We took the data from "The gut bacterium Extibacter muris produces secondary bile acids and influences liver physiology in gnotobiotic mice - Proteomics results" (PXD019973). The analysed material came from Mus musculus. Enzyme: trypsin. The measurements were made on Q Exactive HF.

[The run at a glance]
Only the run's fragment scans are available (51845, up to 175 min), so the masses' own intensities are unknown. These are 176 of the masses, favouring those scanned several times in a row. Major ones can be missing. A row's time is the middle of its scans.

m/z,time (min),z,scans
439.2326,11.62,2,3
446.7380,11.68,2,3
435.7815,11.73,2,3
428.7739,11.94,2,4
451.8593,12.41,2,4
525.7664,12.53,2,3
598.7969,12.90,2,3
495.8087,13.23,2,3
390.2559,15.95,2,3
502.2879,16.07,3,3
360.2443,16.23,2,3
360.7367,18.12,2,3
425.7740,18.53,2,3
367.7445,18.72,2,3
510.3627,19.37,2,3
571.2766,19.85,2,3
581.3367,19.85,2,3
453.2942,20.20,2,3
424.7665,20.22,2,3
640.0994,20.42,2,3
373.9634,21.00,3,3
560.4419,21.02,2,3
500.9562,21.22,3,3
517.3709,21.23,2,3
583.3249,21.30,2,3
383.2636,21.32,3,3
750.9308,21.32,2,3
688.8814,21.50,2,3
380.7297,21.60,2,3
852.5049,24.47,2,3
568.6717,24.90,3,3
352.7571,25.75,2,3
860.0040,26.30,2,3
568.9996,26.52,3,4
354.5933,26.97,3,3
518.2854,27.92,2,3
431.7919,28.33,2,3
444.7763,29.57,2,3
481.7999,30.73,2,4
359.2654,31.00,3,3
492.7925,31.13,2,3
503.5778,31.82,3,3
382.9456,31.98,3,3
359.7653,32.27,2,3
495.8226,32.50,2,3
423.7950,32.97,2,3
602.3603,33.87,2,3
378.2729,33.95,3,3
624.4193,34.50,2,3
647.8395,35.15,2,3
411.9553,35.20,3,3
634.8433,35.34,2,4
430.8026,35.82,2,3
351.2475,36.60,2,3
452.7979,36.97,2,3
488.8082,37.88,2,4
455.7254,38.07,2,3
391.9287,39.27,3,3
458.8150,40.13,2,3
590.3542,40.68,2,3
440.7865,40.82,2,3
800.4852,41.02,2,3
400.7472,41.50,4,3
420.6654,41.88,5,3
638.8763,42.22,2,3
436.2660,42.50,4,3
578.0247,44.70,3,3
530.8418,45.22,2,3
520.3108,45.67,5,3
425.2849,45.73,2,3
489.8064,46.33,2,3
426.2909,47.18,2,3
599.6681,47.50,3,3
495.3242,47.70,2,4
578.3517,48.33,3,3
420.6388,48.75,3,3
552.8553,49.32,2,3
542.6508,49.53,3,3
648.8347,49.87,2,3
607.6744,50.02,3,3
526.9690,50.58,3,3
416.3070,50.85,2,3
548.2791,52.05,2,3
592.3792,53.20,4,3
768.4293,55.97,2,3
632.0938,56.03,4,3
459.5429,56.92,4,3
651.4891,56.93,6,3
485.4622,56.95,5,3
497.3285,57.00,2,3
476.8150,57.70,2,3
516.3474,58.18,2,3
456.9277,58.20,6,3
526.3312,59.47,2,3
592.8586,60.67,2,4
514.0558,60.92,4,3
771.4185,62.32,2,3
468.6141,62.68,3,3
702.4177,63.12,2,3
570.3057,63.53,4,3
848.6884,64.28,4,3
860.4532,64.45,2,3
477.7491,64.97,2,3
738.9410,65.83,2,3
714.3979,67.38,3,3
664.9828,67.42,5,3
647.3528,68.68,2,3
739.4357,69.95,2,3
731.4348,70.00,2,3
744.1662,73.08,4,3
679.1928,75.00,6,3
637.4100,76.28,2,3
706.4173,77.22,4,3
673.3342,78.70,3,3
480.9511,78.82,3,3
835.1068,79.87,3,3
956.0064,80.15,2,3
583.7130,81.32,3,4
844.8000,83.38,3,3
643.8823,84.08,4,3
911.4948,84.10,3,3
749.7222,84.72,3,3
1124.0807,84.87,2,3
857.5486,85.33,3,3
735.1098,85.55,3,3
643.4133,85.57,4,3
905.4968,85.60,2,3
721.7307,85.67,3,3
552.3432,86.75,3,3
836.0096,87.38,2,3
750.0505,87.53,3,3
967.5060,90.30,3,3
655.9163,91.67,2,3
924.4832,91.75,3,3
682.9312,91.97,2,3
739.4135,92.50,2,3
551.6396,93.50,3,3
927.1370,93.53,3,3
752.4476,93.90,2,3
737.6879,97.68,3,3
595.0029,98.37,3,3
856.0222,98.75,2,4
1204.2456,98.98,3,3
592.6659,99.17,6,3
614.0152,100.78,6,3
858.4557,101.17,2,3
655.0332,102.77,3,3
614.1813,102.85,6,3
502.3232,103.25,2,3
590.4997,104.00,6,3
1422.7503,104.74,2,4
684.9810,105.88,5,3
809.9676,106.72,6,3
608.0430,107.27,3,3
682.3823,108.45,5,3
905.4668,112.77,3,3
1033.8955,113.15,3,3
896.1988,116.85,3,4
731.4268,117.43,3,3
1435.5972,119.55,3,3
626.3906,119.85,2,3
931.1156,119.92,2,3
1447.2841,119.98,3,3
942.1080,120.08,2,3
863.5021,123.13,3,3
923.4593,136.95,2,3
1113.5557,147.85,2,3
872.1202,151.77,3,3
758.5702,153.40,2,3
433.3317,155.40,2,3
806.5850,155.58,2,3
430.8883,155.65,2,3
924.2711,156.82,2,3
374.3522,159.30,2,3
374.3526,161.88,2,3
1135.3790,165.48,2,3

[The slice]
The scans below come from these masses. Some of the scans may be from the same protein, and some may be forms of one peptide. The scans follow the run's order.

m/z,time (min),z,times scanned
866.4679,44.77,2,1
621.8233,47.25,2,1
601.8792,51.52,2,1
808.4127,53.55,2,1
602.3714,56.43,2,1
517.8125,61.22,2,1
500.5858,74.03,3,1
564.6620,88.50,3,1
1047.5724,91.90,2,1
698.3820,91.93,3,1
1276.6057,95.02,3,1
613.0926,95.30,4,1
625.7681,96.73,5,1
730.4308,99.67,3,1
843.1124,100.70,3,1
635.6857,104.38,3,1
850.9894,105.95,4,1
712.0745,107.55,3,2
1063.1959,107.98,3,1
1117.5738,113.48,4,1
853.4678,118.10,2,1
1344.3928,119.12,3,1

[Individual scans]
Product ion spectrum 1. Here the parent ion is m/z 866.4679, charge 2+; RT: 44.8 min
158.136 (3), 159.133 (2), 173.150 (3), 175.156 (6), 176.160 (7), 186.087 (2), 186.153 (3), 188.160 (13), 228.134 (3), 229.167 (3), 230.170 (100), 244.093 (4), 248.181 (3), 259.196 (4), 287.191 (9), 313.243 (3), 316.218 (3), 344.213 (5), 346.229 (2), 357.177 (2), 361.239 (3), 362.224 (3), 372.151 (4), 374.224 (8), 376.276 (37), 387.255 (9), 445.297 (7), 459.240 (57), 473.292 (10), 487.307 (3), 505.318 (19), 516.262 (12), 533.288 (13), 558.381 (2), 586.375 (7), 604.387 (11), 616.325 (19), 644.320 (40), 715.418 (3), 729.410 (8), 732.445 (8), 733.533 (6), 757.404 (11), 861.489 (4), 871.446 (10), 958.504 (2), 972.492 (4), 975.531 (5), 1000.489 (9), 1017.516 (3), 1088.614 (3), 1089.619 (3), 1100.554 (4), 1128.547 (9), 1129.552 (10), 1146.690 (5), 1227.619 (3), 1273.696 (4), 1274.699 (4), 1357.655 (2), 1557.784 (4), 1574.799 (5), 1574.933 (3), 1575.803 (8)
Peak annotations: 376.276 -> y1 +K[TMT6plex] | 505.318 -> y2 +E | 604.387 -> y3 +V | 732.445 -> y4 +Q | 861.489 -> y5 +E | 975.531 -> y6 +N | 1088.614 -> y7 +I | 1273.696 -> y9 +GQ | 287.191 -> b1 +[TMT6plex]-G | 344.213 -> b2 +G | 459.240 -> b3 +D | 516.262 -> b4 +G | 644.320 -> b5 +Q | 757.404 -> b6 +I | 871.446 -> b7 +N | 1000.489 -> b8 +E | 1128.547 -> b9 +Q | 1227.619 -> b10 +V | 487.307 -> y2-H2O | 586.375 -> y3-H2O | 715.418 -> y4-NH3 | 958.504 -> y6-NH3 | 259.196 -> a1 | 316.218 -> a2 | 616.325 -> a5 | 729.410 -> a6 | 972.492 -> a8 | 1100.554 -> a9 | 186.087 -> internal GQ | 228.134 -> internal IN | 244.093 -> internal NE | 357.177 -> internal INE | 372.151 -> internal NEQ | 230.170 -> intact tag | 1089.619 -> y7 iso1 | 1129.552 -> b9 iso1 | 1274.699 -> y9 iso1
Candidate: [TMT6plex]-GGDGQINEQVEK[TMT6plex]
Confidence: high
Source protein: Peroxisomal membrane protein PEX14 (Pex14, Q9R0A0)

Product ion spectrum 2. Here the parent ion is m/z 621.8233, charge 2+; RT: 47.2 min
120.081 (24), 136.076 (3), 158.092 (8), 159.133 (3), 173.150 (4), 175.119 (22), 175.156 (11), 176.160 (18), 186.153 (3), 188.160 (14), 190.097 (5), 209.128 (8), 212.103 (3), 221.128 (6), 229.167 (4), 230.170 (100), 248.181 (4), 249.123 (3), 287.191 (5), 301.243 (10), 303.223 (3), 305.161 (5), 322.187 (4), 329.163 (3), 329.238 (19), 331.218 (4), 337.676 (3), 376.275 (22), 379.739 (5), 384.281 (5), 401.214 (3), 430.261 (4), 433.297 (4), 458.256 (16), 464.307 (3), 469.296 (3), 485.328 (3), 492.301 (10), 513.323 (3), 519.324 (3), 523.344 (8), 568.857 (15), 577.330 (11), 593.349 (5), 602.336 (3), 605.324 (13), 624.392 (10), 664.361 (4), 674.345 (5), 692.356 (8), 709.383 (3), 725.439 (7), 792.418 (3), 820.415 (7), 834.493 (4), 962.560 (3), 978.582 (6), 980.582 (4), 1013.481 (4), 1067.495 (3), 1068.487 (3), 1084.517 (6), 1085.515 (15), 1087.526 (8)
Peak annotations: 175.119 -> y1 +R | 322.187 -> y2 +F | 287.191 -> b1 +[TMT6plex]-G | 458.256 -> b3 +GN | 605.324 -> b4 +F | 692.356 -> b5 +S | 820.415 -> b6 +Q | 158.092 -> y1-NH3 | 305.161 -> y2-NH3 | 674.345 -> b5-H2O | 430.261 -> a3 | 577.330 -> a4 | 664.361 -> a5 | 792.418 -> a6 | 120.081 -> immonium F | 230.170 -> intact tag
Candidate: [TMT6plex]-GGNFSQTFR
Confidence: high
Source protein: Alanine--glyoxylate aminotransferase 2, mitochondrial (Agxt2, Q3UEG6)

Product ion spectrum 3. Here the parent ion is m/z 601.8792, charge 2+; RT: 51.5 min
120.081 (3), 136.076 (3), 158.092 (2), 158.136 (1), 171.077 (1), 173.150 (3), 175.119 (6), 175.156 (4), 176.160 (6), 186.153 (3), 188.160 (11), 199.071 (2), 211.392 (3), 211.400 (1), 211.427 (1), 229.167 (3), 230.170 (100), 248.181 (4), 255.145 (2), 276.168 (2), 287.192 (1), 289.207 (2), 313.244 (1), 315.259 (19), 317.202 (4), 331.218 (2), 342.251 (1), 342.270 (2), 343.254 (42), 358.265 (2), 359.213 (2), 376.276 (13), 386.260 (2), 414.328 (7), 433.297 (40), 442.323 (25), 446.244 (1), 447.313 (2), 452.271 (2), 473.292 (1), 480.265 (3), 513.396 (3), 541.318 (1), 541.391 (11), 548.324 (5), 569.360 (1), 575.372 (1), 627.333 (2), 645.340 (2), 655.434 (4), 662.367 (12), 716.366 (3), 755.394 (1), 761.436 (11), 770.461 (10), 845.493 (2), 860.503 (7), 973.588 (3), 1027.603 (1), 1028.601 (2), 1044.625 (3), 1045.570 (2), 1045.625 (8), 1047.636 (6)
Peak annotations: 376.276 -> y1 +K[TMT6plex] | 433.297 -> y2 +G | 548.324 -> y3 +D | 662.367 -> y4 +N | 761.436 -> y5 +V | 860.503 -> y6 +V | 343.254 -> b1 +[TMT6plex]-L | 442.323 -> b2 +V | 541.391 -> b3 +V | 655.434 -> b4 +N | 770.461 -> b5 +D | 358.265 -> y1-H2O | 645.340 -> y4-NH3 | 315.259 -> a1 | 414.328 -> a2 | 513.396 -> a3 | 230.170 -> intact tag
Candidate: [TMT6plex]-LVVNDGK[TMT6plex]
Confidence: high
Source protein: Adenosine 5'-monophosphoramidase HINT2 (Hint2, Q9D0S9)

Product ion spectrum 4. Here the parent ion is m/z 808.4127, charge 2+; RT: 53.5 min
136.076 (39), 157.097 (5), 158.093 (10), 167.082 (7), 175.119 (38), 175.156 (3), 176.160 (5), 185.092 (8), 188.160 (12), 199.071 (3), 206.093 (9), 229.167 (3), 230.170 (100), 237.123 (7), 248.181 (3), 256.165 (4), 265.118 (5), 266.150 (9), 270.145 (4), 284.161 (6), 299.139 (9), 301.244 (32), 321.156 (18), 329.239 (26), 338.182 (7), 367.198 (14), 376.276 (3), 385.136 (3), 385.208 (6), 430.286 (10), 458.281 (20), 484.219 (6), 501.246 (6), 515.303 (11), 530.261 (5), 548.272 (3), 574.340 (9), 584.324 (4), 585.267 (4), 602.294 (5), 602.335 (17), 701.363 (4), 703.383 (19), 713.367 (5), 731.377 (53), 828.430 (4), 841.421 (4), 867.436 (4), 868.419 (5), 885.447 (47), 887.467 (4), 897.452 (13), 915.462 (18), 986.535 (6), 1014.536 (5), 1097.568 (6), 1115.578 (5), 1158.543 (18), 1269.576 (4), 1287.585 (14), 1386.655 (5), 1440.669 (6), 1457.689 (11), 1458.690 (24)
Peak annotations: 175.119 -> y1 +R | 338.182 -> y2 +Y | 501.246 -> y3 +Y | 602.294 -> y4 +T | 701.363 -> y5 +V | 885.447 -> y7 +PS | 1158.543 -> y10 +GSE | 1287.585 -> y11 +E | 329.239 -> b1 +[TMT6plex]-V | 458.281 -> b2 +E | 515.303 -> b3 +G | 602.335 -> b4 +S | 731.377 -> b5 +E | 828.430 -> b6 +P | 915.462 -> b7 +S | 1014.536 -> b8 +V | 1115.578 -> b9 +T | 158.093 -> y1-NH3 | 321.156 -> y2-NH3 | 484.219 -> y3-NH3 | 585.267 -> y4-NH3 | 867.436 -> y7-H2O | 868.419 -> y7-NH3 | 1269.576 -> y11-H2O | 584.324 -> b4-H2O | 713.367 -> b5-H2O | 897.452 -> b7-H2O | 1097.568 -> b9-H2O | 301.244 -> a1 | 430.286 -> a2 | 574.340 -> a4 | 703.383 -> a5 | 887.467 -> a7 | 986.535 -> a8 | 157.097 -> internal PS-CO | 167.082 -> internal PS-H2O | 185.092 -> internal PS | 237.123 -> internal TY-CO | 265.118 -> internal TY | 266.150 -> internal PSV-H2O | 284.161 -> internal PSV | 385.208 -> internal PSVT | 548.272 -> internal PSVTY | 136.076 -> immonium Y | 230.170 -> intact tag
Candidate: [TMT6plex]-VEGSEPSVTYYR
Confidence: high
Source protein: Cytochrome b5 type B (Cyb5b, Q9CQX2)

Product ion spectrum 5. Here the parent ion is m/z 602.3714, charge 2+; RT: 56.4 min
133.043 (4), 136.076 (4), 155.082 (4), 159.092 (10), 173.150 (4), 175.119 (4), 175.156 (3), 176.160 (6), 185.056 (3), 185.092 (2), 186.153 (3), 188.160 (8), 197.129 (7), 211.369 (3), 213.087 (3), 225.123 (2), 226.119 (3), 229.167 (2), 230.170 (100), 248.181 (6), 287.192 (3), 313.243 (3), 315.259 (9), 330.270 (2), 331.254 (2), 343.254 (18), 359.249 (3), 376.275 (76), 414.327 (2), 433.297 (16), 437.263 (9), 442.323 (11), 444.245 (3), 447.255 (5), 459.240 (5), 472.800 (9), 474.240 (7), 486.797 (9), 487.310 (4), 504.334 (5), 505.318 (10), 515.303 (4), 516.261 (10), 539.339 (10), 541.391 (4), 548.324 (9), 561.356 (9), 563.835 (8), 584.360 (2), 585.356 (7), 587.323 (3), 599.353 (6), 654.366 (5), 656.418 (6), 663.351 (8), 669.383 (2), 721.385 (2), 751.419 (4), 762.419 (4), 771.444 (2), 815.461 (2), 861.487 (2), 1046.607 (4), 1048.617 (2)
Relative to scan 3, the neutral mass is about 0.98 Da heavier. Shared peaks include scan 3's b1, b2, b3, y1, y2 and y3. Moved by the same mass: that scan's b4 to 656.418, b5 to 771.444, y4 to 663.351, y5 to 762.419, y6 to 861.487.
Peak annotations: 376.275 -> y1 +K[TMT6plex] | 433.297 -> y2 +G | 548.324 -> y3 +D | 663.351 -> y4 +N[Deamidated] | 762.419 -> y5 +V | 861.487 -> y6 +V | 343.254 -> b1 +[TMT6plex]-L | 442.323 -> b2 +V | 541.391 -> b3 +V | 656.418 -> b4 +N[Deamidated] | 771.444 -> b5 +D | 359.249 -> y1-NH3 | 315.259 -> a1 | 414.327 -> a2 | 230.170 -> intact tag
Candidate: [TMT6plex]-LVVN[Deamidated]DGK[TMT6plex]
Confidence: high
Source protein: Adenosine 5'-monophosphoramidase HINT2 (Hint2, Q9D0S9)

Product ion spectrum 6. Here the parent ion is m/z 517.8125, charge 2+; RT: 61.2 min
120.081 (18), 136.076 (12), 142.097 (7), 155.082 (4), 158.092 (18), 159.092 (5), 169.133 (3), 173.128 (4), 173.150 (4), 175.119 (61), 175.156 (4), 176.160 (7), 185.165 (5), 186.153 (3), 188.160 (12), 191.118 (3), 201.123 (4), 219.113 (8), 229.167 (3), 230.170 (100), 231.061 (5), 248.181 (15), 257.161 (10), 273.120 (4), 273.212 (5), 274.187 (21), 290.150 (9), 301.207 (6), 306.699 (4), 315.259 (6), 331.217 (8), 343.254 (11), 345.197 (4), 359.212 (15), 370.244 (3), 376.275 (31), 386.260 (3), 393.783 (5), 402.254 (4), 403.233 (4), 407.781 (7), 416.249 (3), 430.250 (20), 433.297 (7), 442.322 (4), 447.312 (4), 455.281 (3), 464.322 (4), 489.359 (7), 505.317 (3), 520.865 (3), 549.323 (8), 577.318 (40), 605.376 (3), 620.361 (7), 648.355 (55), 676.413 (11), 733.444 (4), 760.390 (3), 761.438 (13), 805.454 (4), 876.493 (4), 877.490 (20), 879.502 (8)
Peak annotations: 175.119 -> y1 +R | 274.187 -> y2 +V | 605.376 -> y5 +FAL | 676.413 -> y6 +A | 359.212 -> b1 +[TMT6plex]-E | 430.250 -> b2 +A | 577.318 -> b3 +F | 648.355 -> b4 +A | 761.438 -> b5 +L | 158.092 -> y1-NH3 | 257.161 -> y2-NH3 | 370.244 -> y3-NH3 | 331.217 -> a1 | 402.254 -> a2 | 549.323 -> a3 | 620.361 -> a4 | 733.444 -> a5 | 191.118 -> internal AF-CO | 219.113 -> internal AF | 290.150 -> internal AFA | 403.233 -> internal AFAL | 120.081 -> immonium F | 230.170 -> intact tag
Candidate: [TMT6plex]-EAFALVR
Confidence: high
Source protein: Alanine--glyoxylate aminotransferase 2, mitochondrial (Agxt2, Q3UEG6)

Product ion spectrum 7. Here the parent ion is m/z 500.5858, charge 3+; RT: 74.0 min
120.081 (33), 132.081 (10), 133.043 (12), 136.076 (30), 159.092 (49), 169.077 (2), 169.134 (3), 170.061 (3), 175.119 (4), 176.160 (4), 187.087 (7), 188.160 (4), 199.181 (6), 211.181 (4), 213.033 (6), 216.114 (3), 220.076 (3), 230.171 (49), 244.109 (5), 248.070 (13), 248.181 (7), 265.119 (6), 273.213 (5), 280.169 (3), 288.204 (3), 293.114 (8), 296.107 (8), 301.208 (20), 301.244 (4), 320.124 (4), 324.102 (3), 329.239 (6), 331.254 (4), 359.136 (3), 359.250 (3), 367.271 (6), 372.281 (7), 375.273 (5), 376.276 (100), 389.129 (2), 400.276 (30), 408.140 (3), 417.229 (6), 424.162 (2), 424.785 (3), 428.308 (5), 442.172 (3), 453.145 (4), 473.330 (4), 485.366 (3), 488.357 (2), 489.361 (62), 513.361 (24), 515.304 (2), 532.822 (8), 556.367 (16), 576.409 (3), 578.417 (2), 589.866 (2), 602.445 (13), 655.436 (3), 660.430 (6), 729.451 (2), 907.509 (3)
Peak annotations: 376.276 -> y1 +K[TMT6plex] | 489.361 -> y2 +I | 602.445 -> y3 +L | 248.070 -> b2 +SC[Carbamidomethyl] | 359.250 -> y1-NH3 | 220.076 -> a2 | 216.114 -> internal GW-CO | 244.109 -> internal GW | 265.119 -> internal YE-CO | 293.114 -> internal YE | 296.107 -> internal C[Carbamidomethyl]Y-CO | 324.102 -> internal C[Carbamidomethyl]Y | 359.136 -> internal DGW | 408.140 -> internal YED | 453.145 -> internal C[Carbamidomethyl]YE | 133.043 -> immonium C(cam) | 136.076 -> immonium Y | 159.092 -> immonium W | 230.171 -> intact tag
Candidate: SC[Carbamidomethyl]YEDGWLIK[TMT6plex]
Confidence: low
Source protein: Glycine cleavage system H protein, mitochondrial (Gcsh, Q91WK5), if the peptide is right

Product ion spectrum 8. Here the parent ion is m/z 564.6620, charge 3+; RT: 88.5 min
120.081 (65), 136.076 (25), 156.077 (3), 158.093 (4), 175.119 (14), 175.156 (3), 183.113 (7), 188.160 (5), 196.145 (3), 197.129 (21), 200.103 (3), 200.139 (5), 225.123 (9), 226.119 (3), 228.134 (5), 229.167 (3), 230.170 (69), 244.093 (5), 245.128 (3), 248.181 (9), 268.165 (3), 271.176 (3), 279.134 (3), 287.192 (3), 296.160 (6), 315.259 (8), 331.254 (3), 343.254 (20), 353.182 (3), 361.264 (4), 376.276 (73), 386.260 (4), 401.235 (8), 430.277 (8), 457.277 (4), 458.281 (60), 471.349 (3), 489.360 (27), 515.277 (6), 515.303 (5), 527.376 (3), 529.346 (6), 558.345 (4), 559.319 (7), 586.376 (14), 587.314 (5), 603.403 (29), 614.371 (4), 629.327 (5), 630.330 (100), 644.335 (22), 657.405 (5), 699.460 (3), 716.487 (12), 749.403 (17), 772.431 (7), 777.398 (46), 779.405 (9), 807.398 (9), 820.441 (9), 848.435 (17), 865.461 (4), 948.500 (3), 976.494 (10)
Peak annotations: 376.276 -> y1 +K[TMT6plex] | 489.360 -> y2 +L | 603.403 -> y3 +N | 716.487 -> y4 +L | 343.254 -> b1 +[TMT6plex]-L | 458.281 -> b2 +N[Deamidated] | 515.303 -> b3 +G | 630.330 -> b4 +D | 777.398 -> b5 +F | 848.435 -> b6 +A | 976.494 -> b7 +Q | 471.349 -> y2-H2O | 586.376 -> y3-NH3 | 699.460 -> y4-NH3 | 315.259 -> a1 | 749.403 -> a5 | 820.441 -> a6 | 948.500 -> a7 | 200.103 -> internal AQ | 200.139 -> internal LN-CO | 228.134 -> internal LN | 120.081 -> immonium F | 230.170 -> intact tag
Candidate: [TMT6plex]-LN[Deamidated]GDFAQLNLK[TMT6plex]
Confidence: high
Source protein: Cadherin-2 (Cdh2, P15116)

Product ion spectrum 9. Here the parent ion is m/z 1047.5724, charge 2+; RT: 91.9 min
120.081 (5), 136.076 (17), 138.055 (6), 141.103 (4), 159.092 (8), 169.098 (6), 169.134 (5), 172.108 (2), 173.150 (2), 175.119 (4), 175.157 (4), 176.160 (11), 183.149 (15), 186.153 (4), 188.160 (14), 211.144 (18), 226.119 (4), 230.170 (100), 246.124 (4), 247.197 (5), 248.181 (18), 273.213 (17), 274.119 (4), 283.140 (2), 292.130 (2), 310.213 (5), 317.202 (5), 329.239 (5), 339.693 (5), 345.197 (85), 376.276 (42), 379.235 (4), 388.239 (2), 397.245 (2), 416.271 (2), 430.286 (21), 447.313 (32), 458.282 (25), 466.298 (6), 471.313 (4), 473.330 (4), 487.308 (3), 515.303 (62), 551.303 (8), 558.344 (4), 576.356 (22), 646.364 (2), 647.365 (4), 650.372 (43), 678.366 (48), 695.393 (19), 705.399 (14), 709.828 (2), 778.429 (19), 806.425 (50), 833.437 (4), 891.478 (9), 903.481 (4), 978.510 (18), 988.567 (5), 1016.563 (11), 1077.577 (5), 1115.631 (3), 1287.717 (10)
Peak annotations: 376.276 -> y1 +K[TMT6plex] | 447.313 -> y2 +A | 576.356 -> y3 +E | 705.399 -> y4 +E | 891.478 -> y5 +W | 978.510 -> y6 +S | 1077.577 -> y7 +V | 1287.717 -> y9 +PL | 345.197 -> b1 +[TMT6plex]-D | 458.282 -> b2 +L | 515.303 -> b3 +G | 678.366 -> b4 +Y | 806.425 -> b5 +Q | 903.481 -> b6 +P | 1016.563 -> b7 +L | 1115.631 -> b8 +V | 558.344 -> y3-H2O | 317.202 -> a1 | 430.286 -> a2 | 487.308 -> a3 | 650.372 -> a4 | 778.429 -> a5 | 988.567 -> a7 | 183.149 -> internal PL-CO | 211.144 -> internal PL | 226.119 -> internal QP | 246.124 -> internal SW-CO | 274.119 -> internal SW | 292.130 -> internal YQ | 310.213 -> internal PLV | 397.245 -> internal PLVS | 136.076 -> immonium Y | 159.092 -> immonium W | 230.170 -> intact tag
Candidate: [TMT6plex]-DLGYQPLVSWEEAK[TMT6plex] with an M+1 precursor
Confidence: high
Source protein: NADPH-dependent 3-keto-steroid reductase Hsd3b5 (Hsd3b5, Q61694)

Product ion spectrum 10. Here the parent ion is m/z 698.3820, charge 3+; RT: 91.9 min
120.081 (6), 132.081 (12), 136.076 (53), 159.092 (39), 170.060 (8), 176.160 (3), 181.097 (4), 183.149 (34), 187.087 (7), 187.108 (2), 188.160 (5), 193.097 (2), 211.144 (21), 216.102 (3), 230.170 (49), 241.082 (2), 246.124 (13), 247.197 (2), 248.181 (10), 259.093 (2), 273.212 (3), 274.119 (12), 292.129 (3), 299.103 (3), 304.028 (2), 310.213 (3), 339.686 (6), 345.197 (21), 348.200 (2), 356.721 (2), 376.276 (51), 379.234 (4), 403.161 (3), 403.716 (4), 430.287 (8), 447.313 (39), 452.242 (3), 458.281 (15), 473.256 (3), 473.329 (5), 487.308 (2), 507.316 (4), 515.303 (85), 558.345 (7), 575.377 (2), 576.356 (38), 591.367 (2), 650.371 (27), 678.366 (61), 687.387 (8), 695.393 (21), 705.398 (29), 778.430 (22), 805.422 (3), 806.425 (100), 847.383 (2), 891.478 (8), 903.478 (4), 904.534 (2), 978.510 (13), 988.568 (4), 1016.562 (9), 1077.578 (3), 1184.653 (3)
Peak annotations: 376.276 -> y1 +K[TMT6plex] | 447.313 -> y2 +A | 576.356 -> y3 +E | 705.398 -> y4 +E | 891.478 -> y5 +W | 978.510 -> y6 +S | 1077.578 -> y7 +V | 345.197 -> b1 +[TMT6plex]-D | 458.281 -> b2 +L | 515.303 -> b3 +G | 678.366 -> b4 +Y | 806.425 -> b5 +Q | 903.478 -> b6 +P | 1016.562 -> b7 +L | 558.345 -> y3-H2O | 687.387 -> y4-H2O | 1184.653 -> b9-H2O | 430.287 -> a2 | 487.308 -> a3 | 650.371 -> a4 | 778.430 -> a5 | 988.568 -> a7 | 183.149 -> internal PL-CO | 187.108 -> internal VS | 211.144 -> internal PL | 241.082 -> internal EE-H2O | 246.124 -> internal SW-CO | 259.093 -> internal EE | 274.119 -> internal SW | 292.129 -> internal YQ | 310.213 -> internal PLV | 403.161 -> internal SWE | 136.076 -> immonium Y | 159.092 -> immonium W | 230.170 -> intact tag
Candidate: [TMT6plex]-DLGYQPLVSWEEAK[TMT6plex]
Confidence: high
Source protein: NADPH-dependent 3-keto-steroid reductase Hsd3b5 (Hsd3b5, Q61694)

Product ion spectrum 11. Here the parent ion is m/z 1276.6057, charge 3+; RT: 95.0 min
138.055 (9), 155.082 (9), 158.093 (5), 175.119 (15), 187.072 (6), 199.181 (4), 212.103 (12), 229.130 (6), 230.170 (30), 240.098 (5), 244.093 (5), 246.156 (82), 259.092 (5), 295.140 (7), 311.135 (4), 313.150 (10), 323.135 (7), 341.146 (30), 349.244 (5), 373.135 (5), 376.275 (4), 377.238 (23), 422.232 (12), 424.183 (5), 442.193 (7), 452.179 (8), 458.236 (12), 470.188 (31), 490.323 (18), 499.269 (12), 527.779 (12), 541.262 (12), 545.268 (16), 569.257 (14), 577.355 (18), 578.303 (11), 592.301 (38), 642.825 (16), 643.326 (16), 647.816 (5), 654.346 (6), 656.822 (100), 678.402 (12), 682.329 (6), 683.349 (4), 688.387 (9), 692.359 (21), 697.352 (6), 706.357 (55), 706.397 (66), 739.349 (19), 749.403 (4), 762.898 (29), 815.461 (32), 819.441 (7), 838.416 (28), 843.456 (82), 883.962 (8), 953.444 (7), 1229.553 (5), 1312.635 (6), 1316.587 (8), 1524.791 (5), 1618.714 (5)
Peak annotations: 175.119 -> y1 +R | 246.156 -> y2 +A | 458.236 -> y4 +PD | 545.268 -> y5 +S | 682.329 -> y6 +H | 739.349 -> y7 +G | 838.416 -> y8 +V | 953.444 -> y9 +D | 1229.553 -> y11 +FE | 1316.587 -> y12 +S | 377.238 -> b1 +[TMT6plex]-F | 490.323 -> b2 +L | 577.355 -> b3 +S | 706.397 -> b4 +E | 843.456 -> b5 +H | 422.232 -> b5++ | 499.269 -> b7++ +PG | 527.779 -> b8++ +G | 592.301 -> b9++ +E | 1312.635 -> b10 +E | 656.822 -> b10++ | 706.357 -> b11++ +V | 1524.791 -> b12 +L | 762.898 -> b12++ | 819.441 -> b13++ +L | 883.962 -> b14++ +E | 158.093 -> y1-NH3 | 229.130 -> y2-NH3 | 688.387 -> b4-H2O | 647.816 -> b10-H2O++ | 697.352 -> b11-H2O++ | 349.244 -> a1 | 678.402 -> a4 | 815.461 -> a5 | 155.082 -> internal PG | 187.072 -> internal GE | 212.103 -> internal PGG | 244.093 -> internal GGE | 259.092 -> internal EE | 341.146 -> internal PGGE | 373.135 -> internal GGEE | 470.188 -> internal PGGEE | 569.257 -> internal PGGEEV | 230.170 -> intact tag
Candidate: [TMT6plex]-FLSEHPGGEEVLLEQAGADATESFEDVGHSPDAR with an M+2 precursor
Confidence: fairly high
Close rivals: [TMT6plex]-FLSEHPGGEEVLLEQ[Deamidated]AGADATESFEDVGHSPDAR with an M+1 precursor (very low)
A deamidated peptide is hard to tell from a heavier isotope of the unmodified one.
Source protein: Cytochrome b5 type B (Cyb5b, Q9CQX2)

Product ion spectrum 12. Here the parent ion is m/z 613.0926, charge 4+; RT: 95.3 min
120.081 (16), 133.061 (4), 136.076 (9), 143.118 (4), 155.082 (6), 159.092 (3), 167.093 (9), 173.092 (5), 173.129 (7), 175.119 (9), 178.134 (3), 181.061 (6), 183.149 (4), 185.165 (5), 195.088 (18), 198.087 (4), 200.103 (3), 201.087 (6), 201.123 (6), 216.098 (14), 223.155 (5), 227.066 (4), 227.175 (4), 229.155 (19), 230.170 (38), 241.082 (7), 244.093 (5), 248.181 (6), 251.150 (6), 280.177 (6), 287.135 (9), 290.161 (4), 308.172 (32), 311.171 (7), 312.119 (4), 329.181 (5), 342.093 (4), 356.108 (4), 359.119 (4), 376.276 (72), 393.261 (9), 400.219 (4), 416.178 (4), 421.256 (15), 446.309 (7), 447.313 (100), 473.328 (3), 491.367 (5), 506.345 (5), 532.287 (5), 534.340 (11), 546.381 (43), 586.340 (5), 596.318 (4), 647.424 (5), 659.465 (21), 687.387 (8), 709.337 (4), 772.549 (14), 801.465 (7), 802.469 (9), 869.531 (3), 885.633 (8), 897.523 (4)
Peak annotations: 376.276 -> y1 +K[TMT6plex] | 447.313 -> y2 +A | 546.381 -> y3 +V | 659.465 -> y4 +L | 772.549 -> y5 +L | 885.633 -> y6 +L | 201.123 -> b2 +IS | 329.181 -> b3 +Q | 400.219 -> b4 +A | 311.171 -> b3-H2O | 173.129 -> a2 | 167.093 -> internal GH-CO | 173.092 -> internal AE-CO | 195.088 -> internal GH | 198.087 -> internal SQ-H2O | 200.103 -> internal QA | 201.087 -> internal AE | 216.098 -> internal SQ | 223.155 -> internal HL-CO | 227.175 -> internal LL | 244.093 -> internal DQ | 251.150 -> internal HL | 287.135 -> internal SQA | 308.172 -> internal LGH | 359.119 -> internal DDQ | 416.178 -> internal SQAE | 421.256 -> internal LLGH | 230.170 -> intact tag
Candidate: ISQAEEDDQQLLGHLLLVAK[TMT6plex]
Confidence: fairly high
Source protein: Adenosine 5'-monophosphoramidase HINT2 (Hint2, Q9D0S9)

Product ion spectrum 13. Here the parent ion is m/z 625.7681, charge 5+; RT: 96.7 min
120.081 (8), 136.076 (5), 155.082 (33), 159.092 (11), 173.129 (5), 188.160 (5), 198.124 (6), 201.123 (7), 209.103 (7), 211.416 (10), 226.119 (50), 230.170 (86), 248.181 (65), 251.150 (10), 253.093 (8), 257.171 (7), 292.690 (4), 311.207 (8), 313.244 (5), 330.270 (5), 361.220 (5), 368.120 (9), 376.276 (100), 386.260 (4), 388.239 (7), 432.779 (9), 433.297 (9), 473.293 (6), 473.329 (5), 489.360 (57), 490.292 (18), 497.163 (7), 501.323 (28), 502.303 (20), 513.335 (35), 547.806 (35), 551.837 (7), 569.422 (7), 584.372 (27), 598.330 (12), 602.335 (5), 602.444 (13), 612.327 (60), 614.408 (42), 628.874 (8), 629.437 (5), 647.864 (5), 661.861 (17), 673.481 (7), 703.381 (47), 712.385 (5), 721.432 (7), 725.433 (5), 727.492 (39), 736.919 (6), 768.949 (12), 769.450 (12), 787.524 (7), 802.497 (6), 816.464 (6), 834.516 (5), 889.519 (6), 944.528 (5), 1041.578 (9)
Peak annotations: 376.276 -> y1 +K[TMT6plex] | 489.360 -> y2 +I | 602.444 -> y3 +L | 673.481 -> y4 +A | 787.524 -> y5 +N | 629.437 -> y7++ +K[TMT6plex]I | 388.239 -> b2 +[TMT6plex]-SA | 501.323 -> b3 +L | 614.408 -> b4 +I | 727.492 -> b5 +L | 432.779 -> b6++ +H | 490.292 -> b7++ +D | 547.806 -> b8++ +D | 612.327 -> b9++ +E | 661.861 -> b10++ +V | 712.385 -> b11++ +T | 703.381 -> b11-H2O++ | 473.329 -> a3 | 173.129 -> internal VT-CO | 201.123 -> internal VT | 251.150 -> internal LH | 253.093 -> internal HD | 368.120 -> internal HDD | 473.293 -> internal DK[TMT6plex] | 497.163 -> internal HDDE | 602.335 -> internal EDK[TMT6plex] | 230.170 -> intact tag
Candidate: [TMT6plex]-SALILHDDEVTVTEDK[TMT6plex]INALIK[TMT6plex]
Confidence: high
Source protein: Large ribosomal subunit protein P1 (Rplp1, P47955)

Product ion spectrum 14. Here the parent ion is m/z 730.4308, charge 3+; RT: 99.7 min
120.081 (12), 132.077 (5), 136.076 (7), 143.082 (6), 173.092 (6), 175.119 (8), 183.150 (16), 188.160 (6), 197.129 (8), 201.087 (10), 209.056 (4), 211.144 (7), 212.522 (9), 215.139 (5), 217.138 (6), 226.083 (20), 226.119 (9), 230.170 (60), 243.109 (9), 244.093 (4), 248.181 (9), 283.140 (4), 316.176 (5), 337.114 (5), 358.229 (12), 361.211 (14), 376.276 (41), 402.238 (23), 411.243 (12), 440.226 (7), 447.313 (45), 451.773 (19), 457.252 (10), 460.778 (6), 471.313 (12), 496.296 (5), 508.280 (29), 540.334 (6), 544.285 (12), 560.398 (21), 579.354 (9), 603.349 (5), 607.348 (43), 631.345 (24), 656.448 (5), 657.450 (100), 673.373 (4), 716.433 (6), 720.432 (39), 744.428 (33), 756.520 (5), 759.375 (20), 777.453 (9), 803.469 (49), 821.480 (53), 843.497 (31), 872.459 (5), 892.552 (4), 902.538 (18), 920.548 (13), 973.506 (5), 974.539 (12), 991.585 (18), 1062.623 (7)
Peak annotations: 376.276 -> y1 +K[TMT6plex] | 447.313 -> y2 +A | 560.398 -> y3 +L | 657.450 -> y4 +P | 756.520 -> y5 +V | 361.211 -> b1 +[TMT6plex]-M | 508.280 -> b2 +F | 607.348 -> b3 +V | 720.432 -> b4 +L | 821.480 -> b5 +T | 920.548 -> b6 +V | 991.585 -> b7 +A | 1062.623 -> b8 +A | 803.469 -> b5-H2O | 902.538 -> b6-H2O | 579.354 -> a3 | 892.552 -> a6 | 143.082 -> internal AA | 173.092 -> internal AE-CO | 183.150 -> internal PL-CO | 197.129 -> internal VP | 201.087 -> internal AE | 211.144 -> internal PL | 215.139 -> internal LT | 226.083 -> internal EN-H2O | 243.109 -> internal NQ | 244.093 -> internal EN | 120.081 -> immonium F | 230.170 -> intact tag
Candidate: [TMT6plex]-MFVLTVAAENQVPLAK[TMT6plex]
Confidence: high
Source protein: Cadherin-2 (Cdh2, P15116)

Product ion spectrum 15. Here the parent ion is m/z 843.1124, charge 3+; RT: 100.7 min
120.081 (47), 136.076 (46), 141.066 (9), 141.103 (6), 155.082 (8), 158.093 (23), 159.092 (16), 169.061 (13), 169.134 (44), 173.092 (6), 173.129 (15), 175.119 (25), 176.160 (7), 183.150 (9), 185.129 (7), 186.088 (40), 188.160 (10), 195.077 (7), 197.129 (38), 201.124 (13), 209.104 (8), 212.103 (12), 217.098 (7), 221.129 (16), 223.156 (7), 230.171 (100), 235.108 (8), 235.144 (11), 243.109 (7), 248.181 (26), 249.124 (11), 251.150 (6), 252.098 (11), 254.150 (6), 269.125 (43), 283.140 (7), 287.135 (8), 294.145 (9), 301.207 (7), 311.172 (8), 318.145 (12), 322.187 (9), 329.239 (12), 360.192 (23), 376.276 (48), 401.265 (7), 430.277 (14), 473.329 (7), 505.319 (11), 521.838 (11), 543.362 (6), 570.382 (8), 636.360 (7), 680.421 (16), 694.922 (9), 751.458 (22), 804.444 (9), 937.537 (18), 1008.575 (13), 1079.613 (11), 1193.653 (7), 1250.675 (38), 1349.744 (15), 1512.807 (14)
Peak annotations: 175.119 -> y1 +R | 430.277 -> y4 +LAA | 543.362 -> y5 +I | 680.421 -> y6 +H | 751.458 -> y7 +A | 937.537 -> y8 +W | 1008.575 -> y9 +A | 1079.613 -> y10 +A | 1193.653 -> y11 +N | 1250.675 -> y12 +G | 1349.744 -> y13 +V | 1512.807 -> y14 +Y | 186.088 -> b2 +NA | 287.135 -> b3 +T | 169.061 -> b2-NH3 | 269.125 -> b3-H2O | 158.093 -> a2 | 155.082 -> internal AT-H2O | 169.134 -> internal PV-CO | 173.092 -> internal AT | 173.129 -> internal SI-CO | 185.129 -> internal IA | 197.129 -> internal PV | 201.124 -> internal SI | 209.104 -> internal AH | 212.103 -> internal NP | 217.098 -> internal FS-H2O | 221.129 -> internal TF-CO | 223.156 -> internal HI-CO | 235.108 -> internal FS | 243.109 -> internal GNA | 249.124 -> internal TF | 251.150 -> internal HI | 283.140 -> internal ANP | 311.172 -> internal NPV | 322.187 -> internal AHI | 360.192 -> internal PVY | 120.081 -> immonium F | 136.076 -> immonium Y | 159.092 -> immonium W
Candidate: NATFSIANPVYVGNAAWAHILAAR
Confidence: high
Source protein: NADPH-dependent 3-keto-steroid reductase Hsd3b5 (Hsd3b5, Q61694) (or a close relative)

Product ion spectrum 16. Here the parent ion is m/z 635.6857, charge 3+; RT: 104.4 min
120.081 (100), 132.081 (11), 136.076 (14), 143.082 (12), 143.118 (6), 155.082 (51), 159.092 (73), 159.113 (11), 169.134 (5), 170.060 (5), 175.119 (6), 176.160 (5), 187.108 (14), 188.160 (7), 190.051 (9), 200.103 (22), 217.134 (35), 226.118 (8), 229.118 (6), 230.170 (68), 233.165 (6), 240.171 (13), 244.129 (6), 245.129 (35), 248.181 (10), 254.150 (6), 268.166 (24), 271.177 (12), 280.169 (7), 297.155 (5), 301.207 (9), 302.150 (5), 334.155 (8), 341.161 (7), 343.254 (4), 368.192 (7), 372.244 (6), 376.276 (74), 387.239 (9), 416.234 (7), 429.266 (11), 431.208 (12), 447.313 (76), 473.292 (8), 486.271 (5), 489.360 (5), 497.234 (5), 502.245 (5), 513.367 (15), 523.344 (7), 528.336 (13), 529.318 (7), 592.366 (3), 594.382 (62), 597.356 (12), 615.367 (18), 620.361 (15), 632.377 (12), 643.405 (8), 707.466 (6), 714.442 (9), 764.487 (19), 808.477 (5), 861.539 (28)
Peak annotations: 376.276 -> y1 +K[TMT6plex] | 447.313 -> y2 +A | 594.382 -> y3 +F | 707.466 -> y4 +L | 764.487 -> y5 +G | 861.539 -> y6 +P | 143.082 -> b2 +AA | 200.103 -> b3 +G | 368.192 -> b5-H2O | 155.082 -> internal PG | 159.113 -> internal VS-CO | 187.108 -> internal VS | 217.134 -> internal PF-CO | 226.118 -> internal GVS-H2O | 229.118 -> internal VE | 244.129 -> internal GVS | 245.129 -> internal PF | 268.166 -> internal PGL | 334.155 -> internal FW | 341.161 -> internal WPG | 431.208 -> internal PFW | 486.271 -> internal PGLFA | 120.081 -> immonium F | 159.092 -> immonium W | 230.170 -> intact tag
Candidate: AAGVSVEPFWPGLFAK[TMT6plex]
Confidence: high
Source protein: Large ribosomal subunit protein P1 (Rplp1, P47955)

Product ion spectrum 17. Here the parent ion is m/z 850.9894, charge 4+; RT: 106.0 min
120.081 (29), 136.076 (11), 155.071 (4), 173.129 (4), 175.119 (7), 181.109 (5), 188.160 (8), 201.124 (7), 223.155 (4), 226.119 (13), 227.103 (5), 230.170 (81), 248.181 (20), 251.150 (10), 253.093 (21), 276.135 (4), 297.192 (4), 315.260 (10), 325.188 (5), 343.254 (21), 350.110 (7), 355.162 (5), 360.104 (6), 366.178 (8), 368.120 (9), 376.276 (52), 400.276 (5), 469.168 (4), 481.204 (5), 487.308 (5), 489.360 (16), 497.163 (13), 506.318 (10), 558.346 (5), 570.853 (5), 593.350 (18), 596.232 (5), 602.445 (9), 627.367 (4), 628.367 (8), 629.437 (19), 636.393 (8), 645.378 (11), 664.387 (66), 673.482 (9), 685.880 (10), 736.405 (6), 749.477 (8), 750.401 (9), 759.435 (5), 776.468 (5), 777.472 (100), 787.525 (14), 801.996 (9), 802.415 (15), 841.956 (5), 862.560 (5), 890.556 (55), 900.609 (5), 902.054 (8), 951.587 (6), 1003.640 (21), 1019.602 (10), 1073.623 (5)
Relative to scan 13, this peptide measures about 276.12 Da heavier. Shared peaks include that scan's y1, y2, y3, y4, y5 and y7++. Shifted by that mass, divided by the ion's charge: that scan's b6++ to 570.853 (b8++ here), b7++ to 628.367 (b9++ here), b8++ to 685.880 (b10++ here), b9++ to 750.401 (b11++ here).
Peak annotations: 376.276 -> y1 +K[TMT6plex] | 489.360 -> y2 +I | 602.445 -> y3 +L | 673.482 -> y4 +A | 787.525 -> y5 +N | 900.609 -> y6 +I | 629.437 -> y7++ +K[TMT6plex] | 801.996 -> y10++ +TED | 902.054 -> y12++ +TV | 951.587 -> y13++ +V | 1073.623 -> y15++ +DE | 343.254 -> b1 +[TMT6plex]-I | 506.318 -> b2 +Y | 593.350 -> b3 +S | 664.387 -> b4 +A | 777.472 -> b5 +L | 890.556 -> b6 +I | 1003.640 -> b7 +L | 570.853 -> b8++ +H | 628.367 -> b9++ +D | 685.880 -> b10++ +D | 750.401 -> b11++ +E | 315.260 -> a1 | 636.393 -> a4 | 749.477 -> a5 | 862.560 -> a6 | 173.129 -> internal VT-CO | 201.124 -> internal VT | 223.155 -> internal LH-CO | 251.150 -> internal LH | 253.093 -> internal HD | 360.104 -> internal DDE | 366.178 -> internal LHD | 368.120 -> internal HDD | 481.204 -> internal LHDD | 497.163 -> internal HDDE | 136.076 -> immonium Y | 230.170 -> intact tag
Candidate: [TMT6plex]-IYSALILHDDEVTVTEDK[TMT6plex]INALIK[TMT6plex]
Confidence: high
Source protein: Large ribosomal subunit protein P1 (Rplp1, P47955)

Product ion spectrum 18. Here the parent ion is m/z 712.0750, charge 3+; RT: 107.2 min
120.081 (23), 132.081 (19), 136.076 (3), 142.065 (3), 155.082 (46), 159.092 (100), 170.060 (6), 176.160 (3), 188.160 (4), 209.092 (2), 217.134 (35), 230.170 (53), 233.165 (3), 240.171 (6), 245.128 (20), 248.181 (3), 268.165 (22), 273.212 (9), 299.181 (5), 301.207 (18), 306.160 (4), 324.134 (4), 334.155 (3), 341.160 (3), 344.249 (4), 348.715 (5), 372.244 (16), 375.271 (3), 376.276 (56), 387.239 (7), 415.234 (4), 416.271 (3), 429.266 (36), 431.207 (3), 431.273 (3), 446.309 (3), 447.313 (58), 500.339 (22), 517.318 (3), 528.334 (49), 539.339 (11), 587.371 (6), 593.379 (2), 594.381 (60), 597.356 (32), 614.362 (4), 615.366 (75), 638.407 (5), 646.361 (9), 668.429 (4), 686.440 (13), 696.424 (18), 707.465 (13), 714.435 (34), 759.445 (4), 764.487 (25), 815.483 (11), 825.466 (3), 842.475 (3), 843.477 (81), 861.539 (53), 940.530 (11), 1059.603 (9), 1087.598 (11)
Relative to scan 16, this peptide measures about 229.17 Da heavier. Recurring here: that scan's y1, y2, y3, y4, y5 and y6. Moved by the same mass: scan 16's b2 to 372.244, b3 to 429.266.
Peak annotations: 376.276 -> y1 +K[TMT6plex] | 447.313 -> y2 +A | 594.381 -> y3 +F | 707.465 -> y4 +L | 764.487 -> y5 +G | 861.539 -> y6 +P | 431.273 -> y6++ | 301.207 -> b1 +[TMT6plex]-A | 372.244 -> b2 +A | 429.266 -> b3 +G | 528.334 -> b4 +V | 615.366 -> b5 +S | 714.435 -> b6 +V | 843.477 -> b7 +E | 940.530 -> b8 +P | 1087.598 -> b9 +F | 597.356 -> b5-H2O | 696.424 -> b6-H2O | 825.466 -> b7-H2O | 273.212 -> a1 | 344.249 -> a2 | 500.339 -> a4 | 587.371 -> a5 | 686.440 -> a6 | 815.483 -> a7 | 1059.603 -> a9 | 155.082 -> internal PG | 217.134 -> internal PF-CO | 245.128 -> internal PF | 268.165 -> internal PGL | 306.160 -> internal FW-CO | 334.155 -> internal FW | 341.160 -> internal WPG | 415.234 -> internal PGLF | 431.207 -> internal PFW | 120.081 -> immonium F | 159.092 -> immonium W | 230.170 -> intact tag
Candidate: [TMT6plex]-AAGVSVEPFWPGLFAK[TMT6plex]
Confidence: high
Source protein: Large ribosomal subunit protein P1 (Rplp1, P47955)

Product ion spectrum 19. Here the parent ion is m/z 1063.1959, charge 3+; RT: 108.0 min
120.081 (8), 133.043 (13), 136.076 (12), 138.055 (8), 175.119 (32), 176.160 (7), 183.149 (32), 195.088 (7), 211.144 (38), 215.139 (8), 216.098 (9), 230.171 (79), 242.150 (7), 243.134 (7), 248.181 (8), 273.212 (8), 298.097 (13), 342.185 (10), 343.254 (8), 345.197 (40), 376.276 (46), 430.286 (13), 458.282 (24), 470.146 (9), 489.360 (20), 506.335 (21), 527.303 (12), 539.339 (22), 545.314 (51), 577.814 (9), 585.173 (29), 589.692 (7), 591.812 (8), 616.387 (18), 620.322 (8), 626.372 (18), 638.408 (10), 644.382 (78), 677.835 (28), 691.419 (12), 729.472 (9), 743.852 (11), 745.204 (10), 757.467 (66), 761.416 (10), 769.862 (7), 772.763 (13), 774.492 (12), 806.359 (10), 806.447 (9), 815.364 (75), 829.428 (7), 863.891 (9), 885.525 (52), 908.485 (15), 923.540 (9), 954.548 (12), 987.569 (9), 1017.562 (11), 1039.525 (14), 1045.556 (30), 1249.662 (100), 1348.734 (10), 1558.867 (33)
Peak annotations: 175.119 -> y1 +R | 761.416 -> y7 | 908.485 -> y8 +F | 1039.525 -> y9 +M | 1249.662 -> y11 +PL | 1348.734 -> y12 +V | 1558.867 -> y14 +PL | 345.197 -> b1 +[TMT6plex]-D | 458.282 -> b2 +I | 545.314 -> b3 +S | 644.382 -> b4 +V | 757.467 -> b5 +L | 885.525 -> b6 +Q | 1045.556 -> b7 +C[Carbamidomethyl] | 591.812 -> b8++ +H | 620.322 -> b9++ +G | 677.835 -> b10++ +D | 815.364 -> b12++ +C[Carbamidomethyl]D | 863.891 -> b13++ +P | 527.303 -> b3-H2O | 626.372 -> b4-H2O | 806.359 -> b12-H2O++ | 430.286 -> a2 | 616.387 -> a4 | 729.472 -> a5 | 1017.562 -> a7 | 183.149 -> internal PL-CO | 195.088 -> internal HG | 211.144 -> internal PL | 215.139 -> internal LT | 242.150 -> internal LQ | 298.097 -> internal C[Carbamidomethyl]H | 342.185 -> internal PLM | 470.146 -> internal C[Carbamidomethyl]HGD | 120.081 -> immonium F | 133.043 -> immonium C(cam) | 230.171 -> intact tag
Candidate: [TMT6plex]-DISVLQC[Carbamidomethyl]HGDC[Carbamidomethyl]DPLVPLMFGSLTVER
Confidence: high
Source protein: Acyl-protein thioesterase 1 (Lypla1, P97823)

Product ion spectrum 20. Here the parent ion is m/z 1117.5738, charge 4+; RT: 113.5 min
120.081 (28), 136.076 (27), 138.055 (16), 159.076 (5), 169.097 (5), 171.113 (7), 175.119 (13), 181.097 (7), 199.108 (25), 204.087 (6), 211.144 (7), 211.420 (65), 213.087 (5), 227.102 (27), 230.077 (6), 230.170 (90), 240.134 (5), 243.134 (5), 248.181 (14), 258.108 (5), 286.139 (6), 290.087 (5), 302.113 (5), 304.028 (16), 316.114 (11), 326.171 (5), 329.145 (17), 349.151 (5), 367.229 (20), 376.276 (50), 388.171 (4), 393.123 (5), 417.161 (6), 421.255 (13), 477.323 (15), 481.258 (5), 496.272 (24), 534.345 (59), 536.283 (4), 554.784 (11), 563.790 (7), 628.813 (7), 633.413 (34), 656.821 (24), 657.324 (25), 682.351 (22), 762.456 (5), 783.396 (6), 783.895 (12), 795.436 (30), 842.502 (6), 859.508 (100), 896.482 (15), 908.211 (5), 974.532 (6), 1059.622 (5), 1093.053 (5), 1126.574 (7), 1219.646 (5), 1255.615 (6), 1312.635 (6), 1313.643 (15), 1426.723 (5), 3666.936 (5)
Peak annotations: 376.276 -> y1 +K[TMT6plex] | 477.323 -> y2 +T | 534.345 -> y3 +G | 633.413 -> y4 +V | 762.456 -> y5 +E | 859.508 -> y6 +P | 1059.622 -> y8 +SL | 1219.646 -> y9 +C[Carbamidomethyl] | 367.229 -> b1 +[TMT6plex]-H | 496.272 -> b2 +E | 682.351 -> b3 +W | 795.436 -> b4 +I | 896.482 -> b5 +T | 1126.574 -> b7 +TE | 563.790 -> b7++ | 1255.615 -> b8 +E | 1312.635 -> b9 +G | 656.821 -> b9++ | 421.255 -> y6-H2O++ | 554.784 -> b7-H2O++ | 783.396 -> b12-H2O++ | 159.076 -> internal GT | 171.113 -> internal GI | 199.108 -> internal PE-CO | 211.144 -> internal LP | 227.102 -> internal PE | 258.108 -> internal QE | 286.139 -> internal LGD | 316.114 -> internal EEG | 326.171 -> internal PEV | 329.145 -> internal AQE | 349.151 -> internal SNF | 417.161 -> internal TEEG | 120.081 -> immonium F | 136.076 -> immonium Y | 230.170 -> intact tag | 657.324 -> b9++ iso1 | 783.895 -> b12-H2O++ iso1 | 1313.643 -> b9 iso1
Candidate: [TMT6plex]-HEWITTEEGIGTVGISNFAQEALGDVVYC[Carbamidomethyl]SLPEVGTK[TMT6plex] with an M+2 precursor
Confidence: fairly high
Source protein: Glycine cleavage system H protein, mitochondrial (Gcsh, Q91WK5)

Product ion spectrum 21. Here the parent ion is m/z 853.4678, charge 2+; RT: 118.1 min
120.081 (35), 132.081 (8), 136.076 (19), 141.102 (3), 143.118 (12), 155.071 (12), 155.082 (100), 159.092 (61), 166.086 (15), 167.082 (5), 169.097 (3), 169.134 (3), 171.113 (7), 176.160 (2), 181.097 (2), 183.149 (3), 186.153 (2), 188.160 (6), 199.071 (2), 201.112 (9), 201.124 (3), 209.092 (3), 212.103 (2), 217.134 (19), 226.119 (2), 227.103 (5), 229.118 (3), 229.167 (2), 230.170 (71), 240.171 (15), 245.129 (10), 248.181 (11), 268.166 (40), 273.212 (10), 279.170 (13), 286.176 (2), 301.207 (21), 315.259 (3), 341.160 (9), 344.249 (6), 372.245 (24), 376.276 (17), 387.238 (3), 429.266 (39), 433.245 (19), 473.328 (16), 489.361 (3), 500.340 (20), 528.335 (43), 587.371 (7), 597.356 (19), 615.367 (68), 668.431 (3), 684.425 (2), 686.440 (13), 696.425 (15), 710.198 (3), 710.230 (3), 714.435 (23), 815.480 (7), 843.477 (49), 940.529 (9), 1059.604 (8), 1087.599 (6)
Against scan 18, this peptide measures about 428.28 Da lighter. Recurring here: that scan's b2, b3, b4, b5, b6, b7, b8 and b9.
Peak annotations: 166.086 -> y1 +F | 279.170 -> y2 +L | 433.245 -> y4 +PG | 301.207 -> b1 +[TMT6plex]-A | 372.245 -> b2 +A | 429.266 -> b3 +G | 528.335 -> b4 +V | 615.367 -> b5 +S | 714.435 -> b6 +V | 843.477 -> b7 +E | 940.529 -> b8 +P | 1087.599 -> b9 +F | 597.356 -> b5-H2O | 696.425 -> b6-H2O | 273.212 -> a1 | 344.249 -> a2 | 500.340 -> a4 | 587.371 -> a5 | 686.440 -> a6 | 815.480 -> a7 | 1059.604 -> a9 | 143.118 -> internal GL-CO | 155.082 -> internal PG | 171.113 -> internal GL | 201.124 -> internal VE-CO | 209.092 -> internal EP-H2O | 217.134 -> internal PF-CO | 227.103 -> internal EP | 229.118 -> internal VE | 245.129 -> internal PF | 268.166 -> internal PGL | 286.176 -> internal VSV | 341.160 -> internal WPG | 120.081 -> immonium F | 159.092 -> immonium W | 230.170 -> intact tag
Candidate: [TMT6plex]-AAGVSVEPFWPGLF
Confidence: fairly high
Source protein: Large ribosomal subunit protein P1 (Rplp1, P47955)

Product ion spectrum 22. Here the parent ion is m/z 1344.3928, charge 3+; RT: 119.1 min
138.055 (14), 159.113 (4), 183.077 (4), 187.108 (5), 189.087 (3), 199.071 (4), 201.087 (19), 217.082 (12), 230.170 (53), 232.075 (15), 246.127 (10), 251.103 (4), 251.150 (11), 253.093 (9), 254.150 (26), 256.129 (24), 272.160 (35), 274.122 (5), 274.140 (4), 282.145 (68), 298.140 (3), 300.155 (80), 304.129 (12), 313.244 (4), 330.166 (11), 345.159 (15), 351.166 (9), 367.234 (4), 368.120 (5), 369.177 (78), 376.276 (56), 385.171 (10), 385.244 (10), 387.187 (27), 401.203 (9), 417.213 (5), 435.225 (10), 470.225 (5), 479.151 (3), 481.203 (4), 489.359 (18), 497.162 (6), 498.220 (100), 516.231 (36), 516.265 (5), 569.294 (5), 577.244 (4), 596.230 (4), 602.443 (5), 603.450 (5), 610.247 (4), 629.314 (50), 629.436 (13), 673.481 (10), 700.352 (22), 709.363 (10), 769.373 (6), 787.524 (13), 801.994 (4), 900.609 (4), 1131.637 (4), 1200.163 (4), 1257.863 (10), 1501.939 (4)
Against scan 17, the neutral mass is about 630.23 Da heavier. The peaks in common include that scan's y1, y2, y3, y4, y5, y6, y7++ and y10++.
Peak annotations: 376.276 -> y1 +K[TMT6plex] | 489.359 -> y2 +I | 602.443 -> y3 +L | 673.481 -> y4 +A | 787.524 -> y5 +N | 900.609 -> y6 +I | 1257.863 -> y7 +K[TMT6plex] | 629.436 -> y7++ | 1501.939 -> y9 +ED | 801.994 -> y10++ +T | 201.087 -> b2 +[Acetyl]-AS | 300.155 -> b3 +V | 387.187 -> b4 +S | 516.231 -> b5 +E | 629.314 -> b6 +L | 700.352 -> b7 +A | 183.077 -> b2-H2O | 282.145 -> b3-H2O | 369.177 -> b4-H2O | 498.220 -> b5-H2O | 272.160 -> a3 | 159.113 -> internal SV-CO | 187.108 -> internal SV | 189.087 -> internal SE-CO | 199.071 -> internal SE-H2O | 217.082 -> internal SE | 232.075 -> internal AC[Carbamidomethyl] | 246.127 -> internal C[Carbamidomethyl]I-CO | 251.103 -> internal YS | 251.150 -> internal LH | 253.093 -> internal HD | 256.129 -> internal SVS-H2O | 274.122 -> internal C[Carbamidomethyl]I | 274.140 -> internal SVS | 330.166 -> internal SEL | 345.159 -> internal LAC[Carbamidomethyl] | 368.120 -> internal HDD | 385.244 -> internal SALI | 401.203 -> internal SELA | 435.225 -> internal IYSA | 481.203 -> internal LHDD | 497.162 -> internal HDDE | 230.170 -> intact tag
Candidate: [Acetyl]-ASVSELAC[Carbamidomethyl]IYSALILHDDEVTVTEDK[TMT6plex]INALIK[TMT6plex]
Confidence: fairly high
Source protein: Large ribosomal subunit protein P1 (Rplp1, P47955)

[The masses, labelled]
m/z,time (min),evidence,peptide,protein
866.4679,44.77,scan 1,[TMT6plex]-GGDGQINEQVEK[TMT6plex],Pex14
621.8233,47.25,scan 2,[TMT6plex]-GGNFSQTFR,Agxt2
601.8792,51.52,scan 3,[TMT6plex]-LVVNDGK[TMT6plex],Hint2
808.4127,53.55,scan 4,[TMT6plex]-VEGSEPSVTYYR,Cyb5b
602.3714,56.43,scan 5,[TMT6plex]-LVVN[Deamidated]DGK[TMT6plex],Hint2
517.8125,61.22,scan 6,[TMT6plex]-EAFALVR,Agxt2
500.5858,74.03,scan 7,SC[Carbamidomethyl]YEDGWLIK[TMT6plex] (uncertain),"Gcsh, if the peptide is right"
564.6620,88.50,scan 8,[TMT6plex]-LN[Deamidated]GDFAQLNLK[TMT6plex],Cdh2
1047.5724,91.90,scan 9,[TMT6plex]-DLGYQPLVSWEEAK[TMT6plex] with an M+1 precursor,Hsd3b5
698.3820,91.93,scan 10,[TMT6plex]-DLGYQPLVSWEEAK[TMT6plex],Hsd3b5
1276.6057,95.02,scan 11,[TMT6plex]-FLSEHPGGEEVLLEQAGADATESFEDVGHSPDAR with an M+2 precursor,Cyb5b
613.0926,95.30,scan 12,ISQAEEDDQQLLGHLLLVAK[TMT6plex],Hint2
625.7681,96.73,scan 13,[TMT6plex]-SALILHDDEVTVTEDK[TMT6plex]INALIK[TMT6plex],Rplp1
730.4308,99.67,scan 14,[TMT6plex]-MFVLTVAAENQVPLAK[TMT6plex],Cdh2
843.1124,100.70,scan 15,NATFSIANPVYVGNAAWAHILAAR,Hsd3b5 (or a close relative)
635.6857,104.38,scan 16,AAGVSVEPFWPGLFAK[TMT6plex],Rplp1
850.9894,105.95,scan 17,[TMT6plex]-IYSALILHDDEVTVTEDK[TMT6plex]INALIK[TMT6plex],Rplp1
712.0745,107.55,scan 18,[TMT6plex]-AAGVSVEPFWPGLFAK[TMT6plex],Rplp1
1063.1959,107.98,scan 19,[TMT6plex]-DISVLQC[Carbamidomethyl]HGDC[Carbamidomethyl]DPLVPLMFGSLTVER,Lypla1
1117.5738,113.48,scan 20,[TMT6plex]-HEWITTEEGIGTVGISNFAQEALGDVVYC[Carbamidomethyl]SLPEVGTK[TMT6plex] with an M+2 precursor,Gcsh
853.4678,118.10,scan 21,[TMT6plex]-AAGVSVEPFWPGLF,Rplp1
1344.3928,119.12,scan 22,[Acetyl]-ASVSELAC[Carbamidomethyl]IYSALILHDDEVTVTEDK[TMT6plex]INALIK[TMT6plex],Rplp1

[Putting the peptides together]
- Scans 2 and 6: 2 peptides of Alanine--glyoxylate aminotransferase 2, mitochondrial (Agxt2, Q3UEG6). These scans cover residues 304-310 and 473-481 of its 513 residues.
- Scans 3, 5 and 12: 2 peptides of Adenosine 5'-monophosphoramidase HINT2 (Hint2, Q9D0S9). These scans cover residues 100-119 and 133-139 of its 163 residues.
- Scans 4 and 11: 2 peptides of Cytochrome b5 type B (Cyb5b, Q9CQX2). These scans cover residues 13-24 and 51-84 of its 146 residues.
- Scans 8 and 14: 2 peptides of Cadherin-2 (Cdh2, P15116). These scans cover residues 457-472 and 657-667 of its 906 residues.
- Scans 9, 10 and 15: 2 peptides of NADPH-dependent 3-keto-steroid reductase Hsd3b5 (Hsd3b5, Q61694). These scans cover residues 215-238 and 337-350 of its 373 residues. 1 of the peptides could also come from a close relative.
- Scans 13, 16, 17, 18, 21 and 22: 5 peptides of Large ribosomal subunit protein P1 (Rplp1, P47955). These scans cover residues 2-49 of its 114 residues.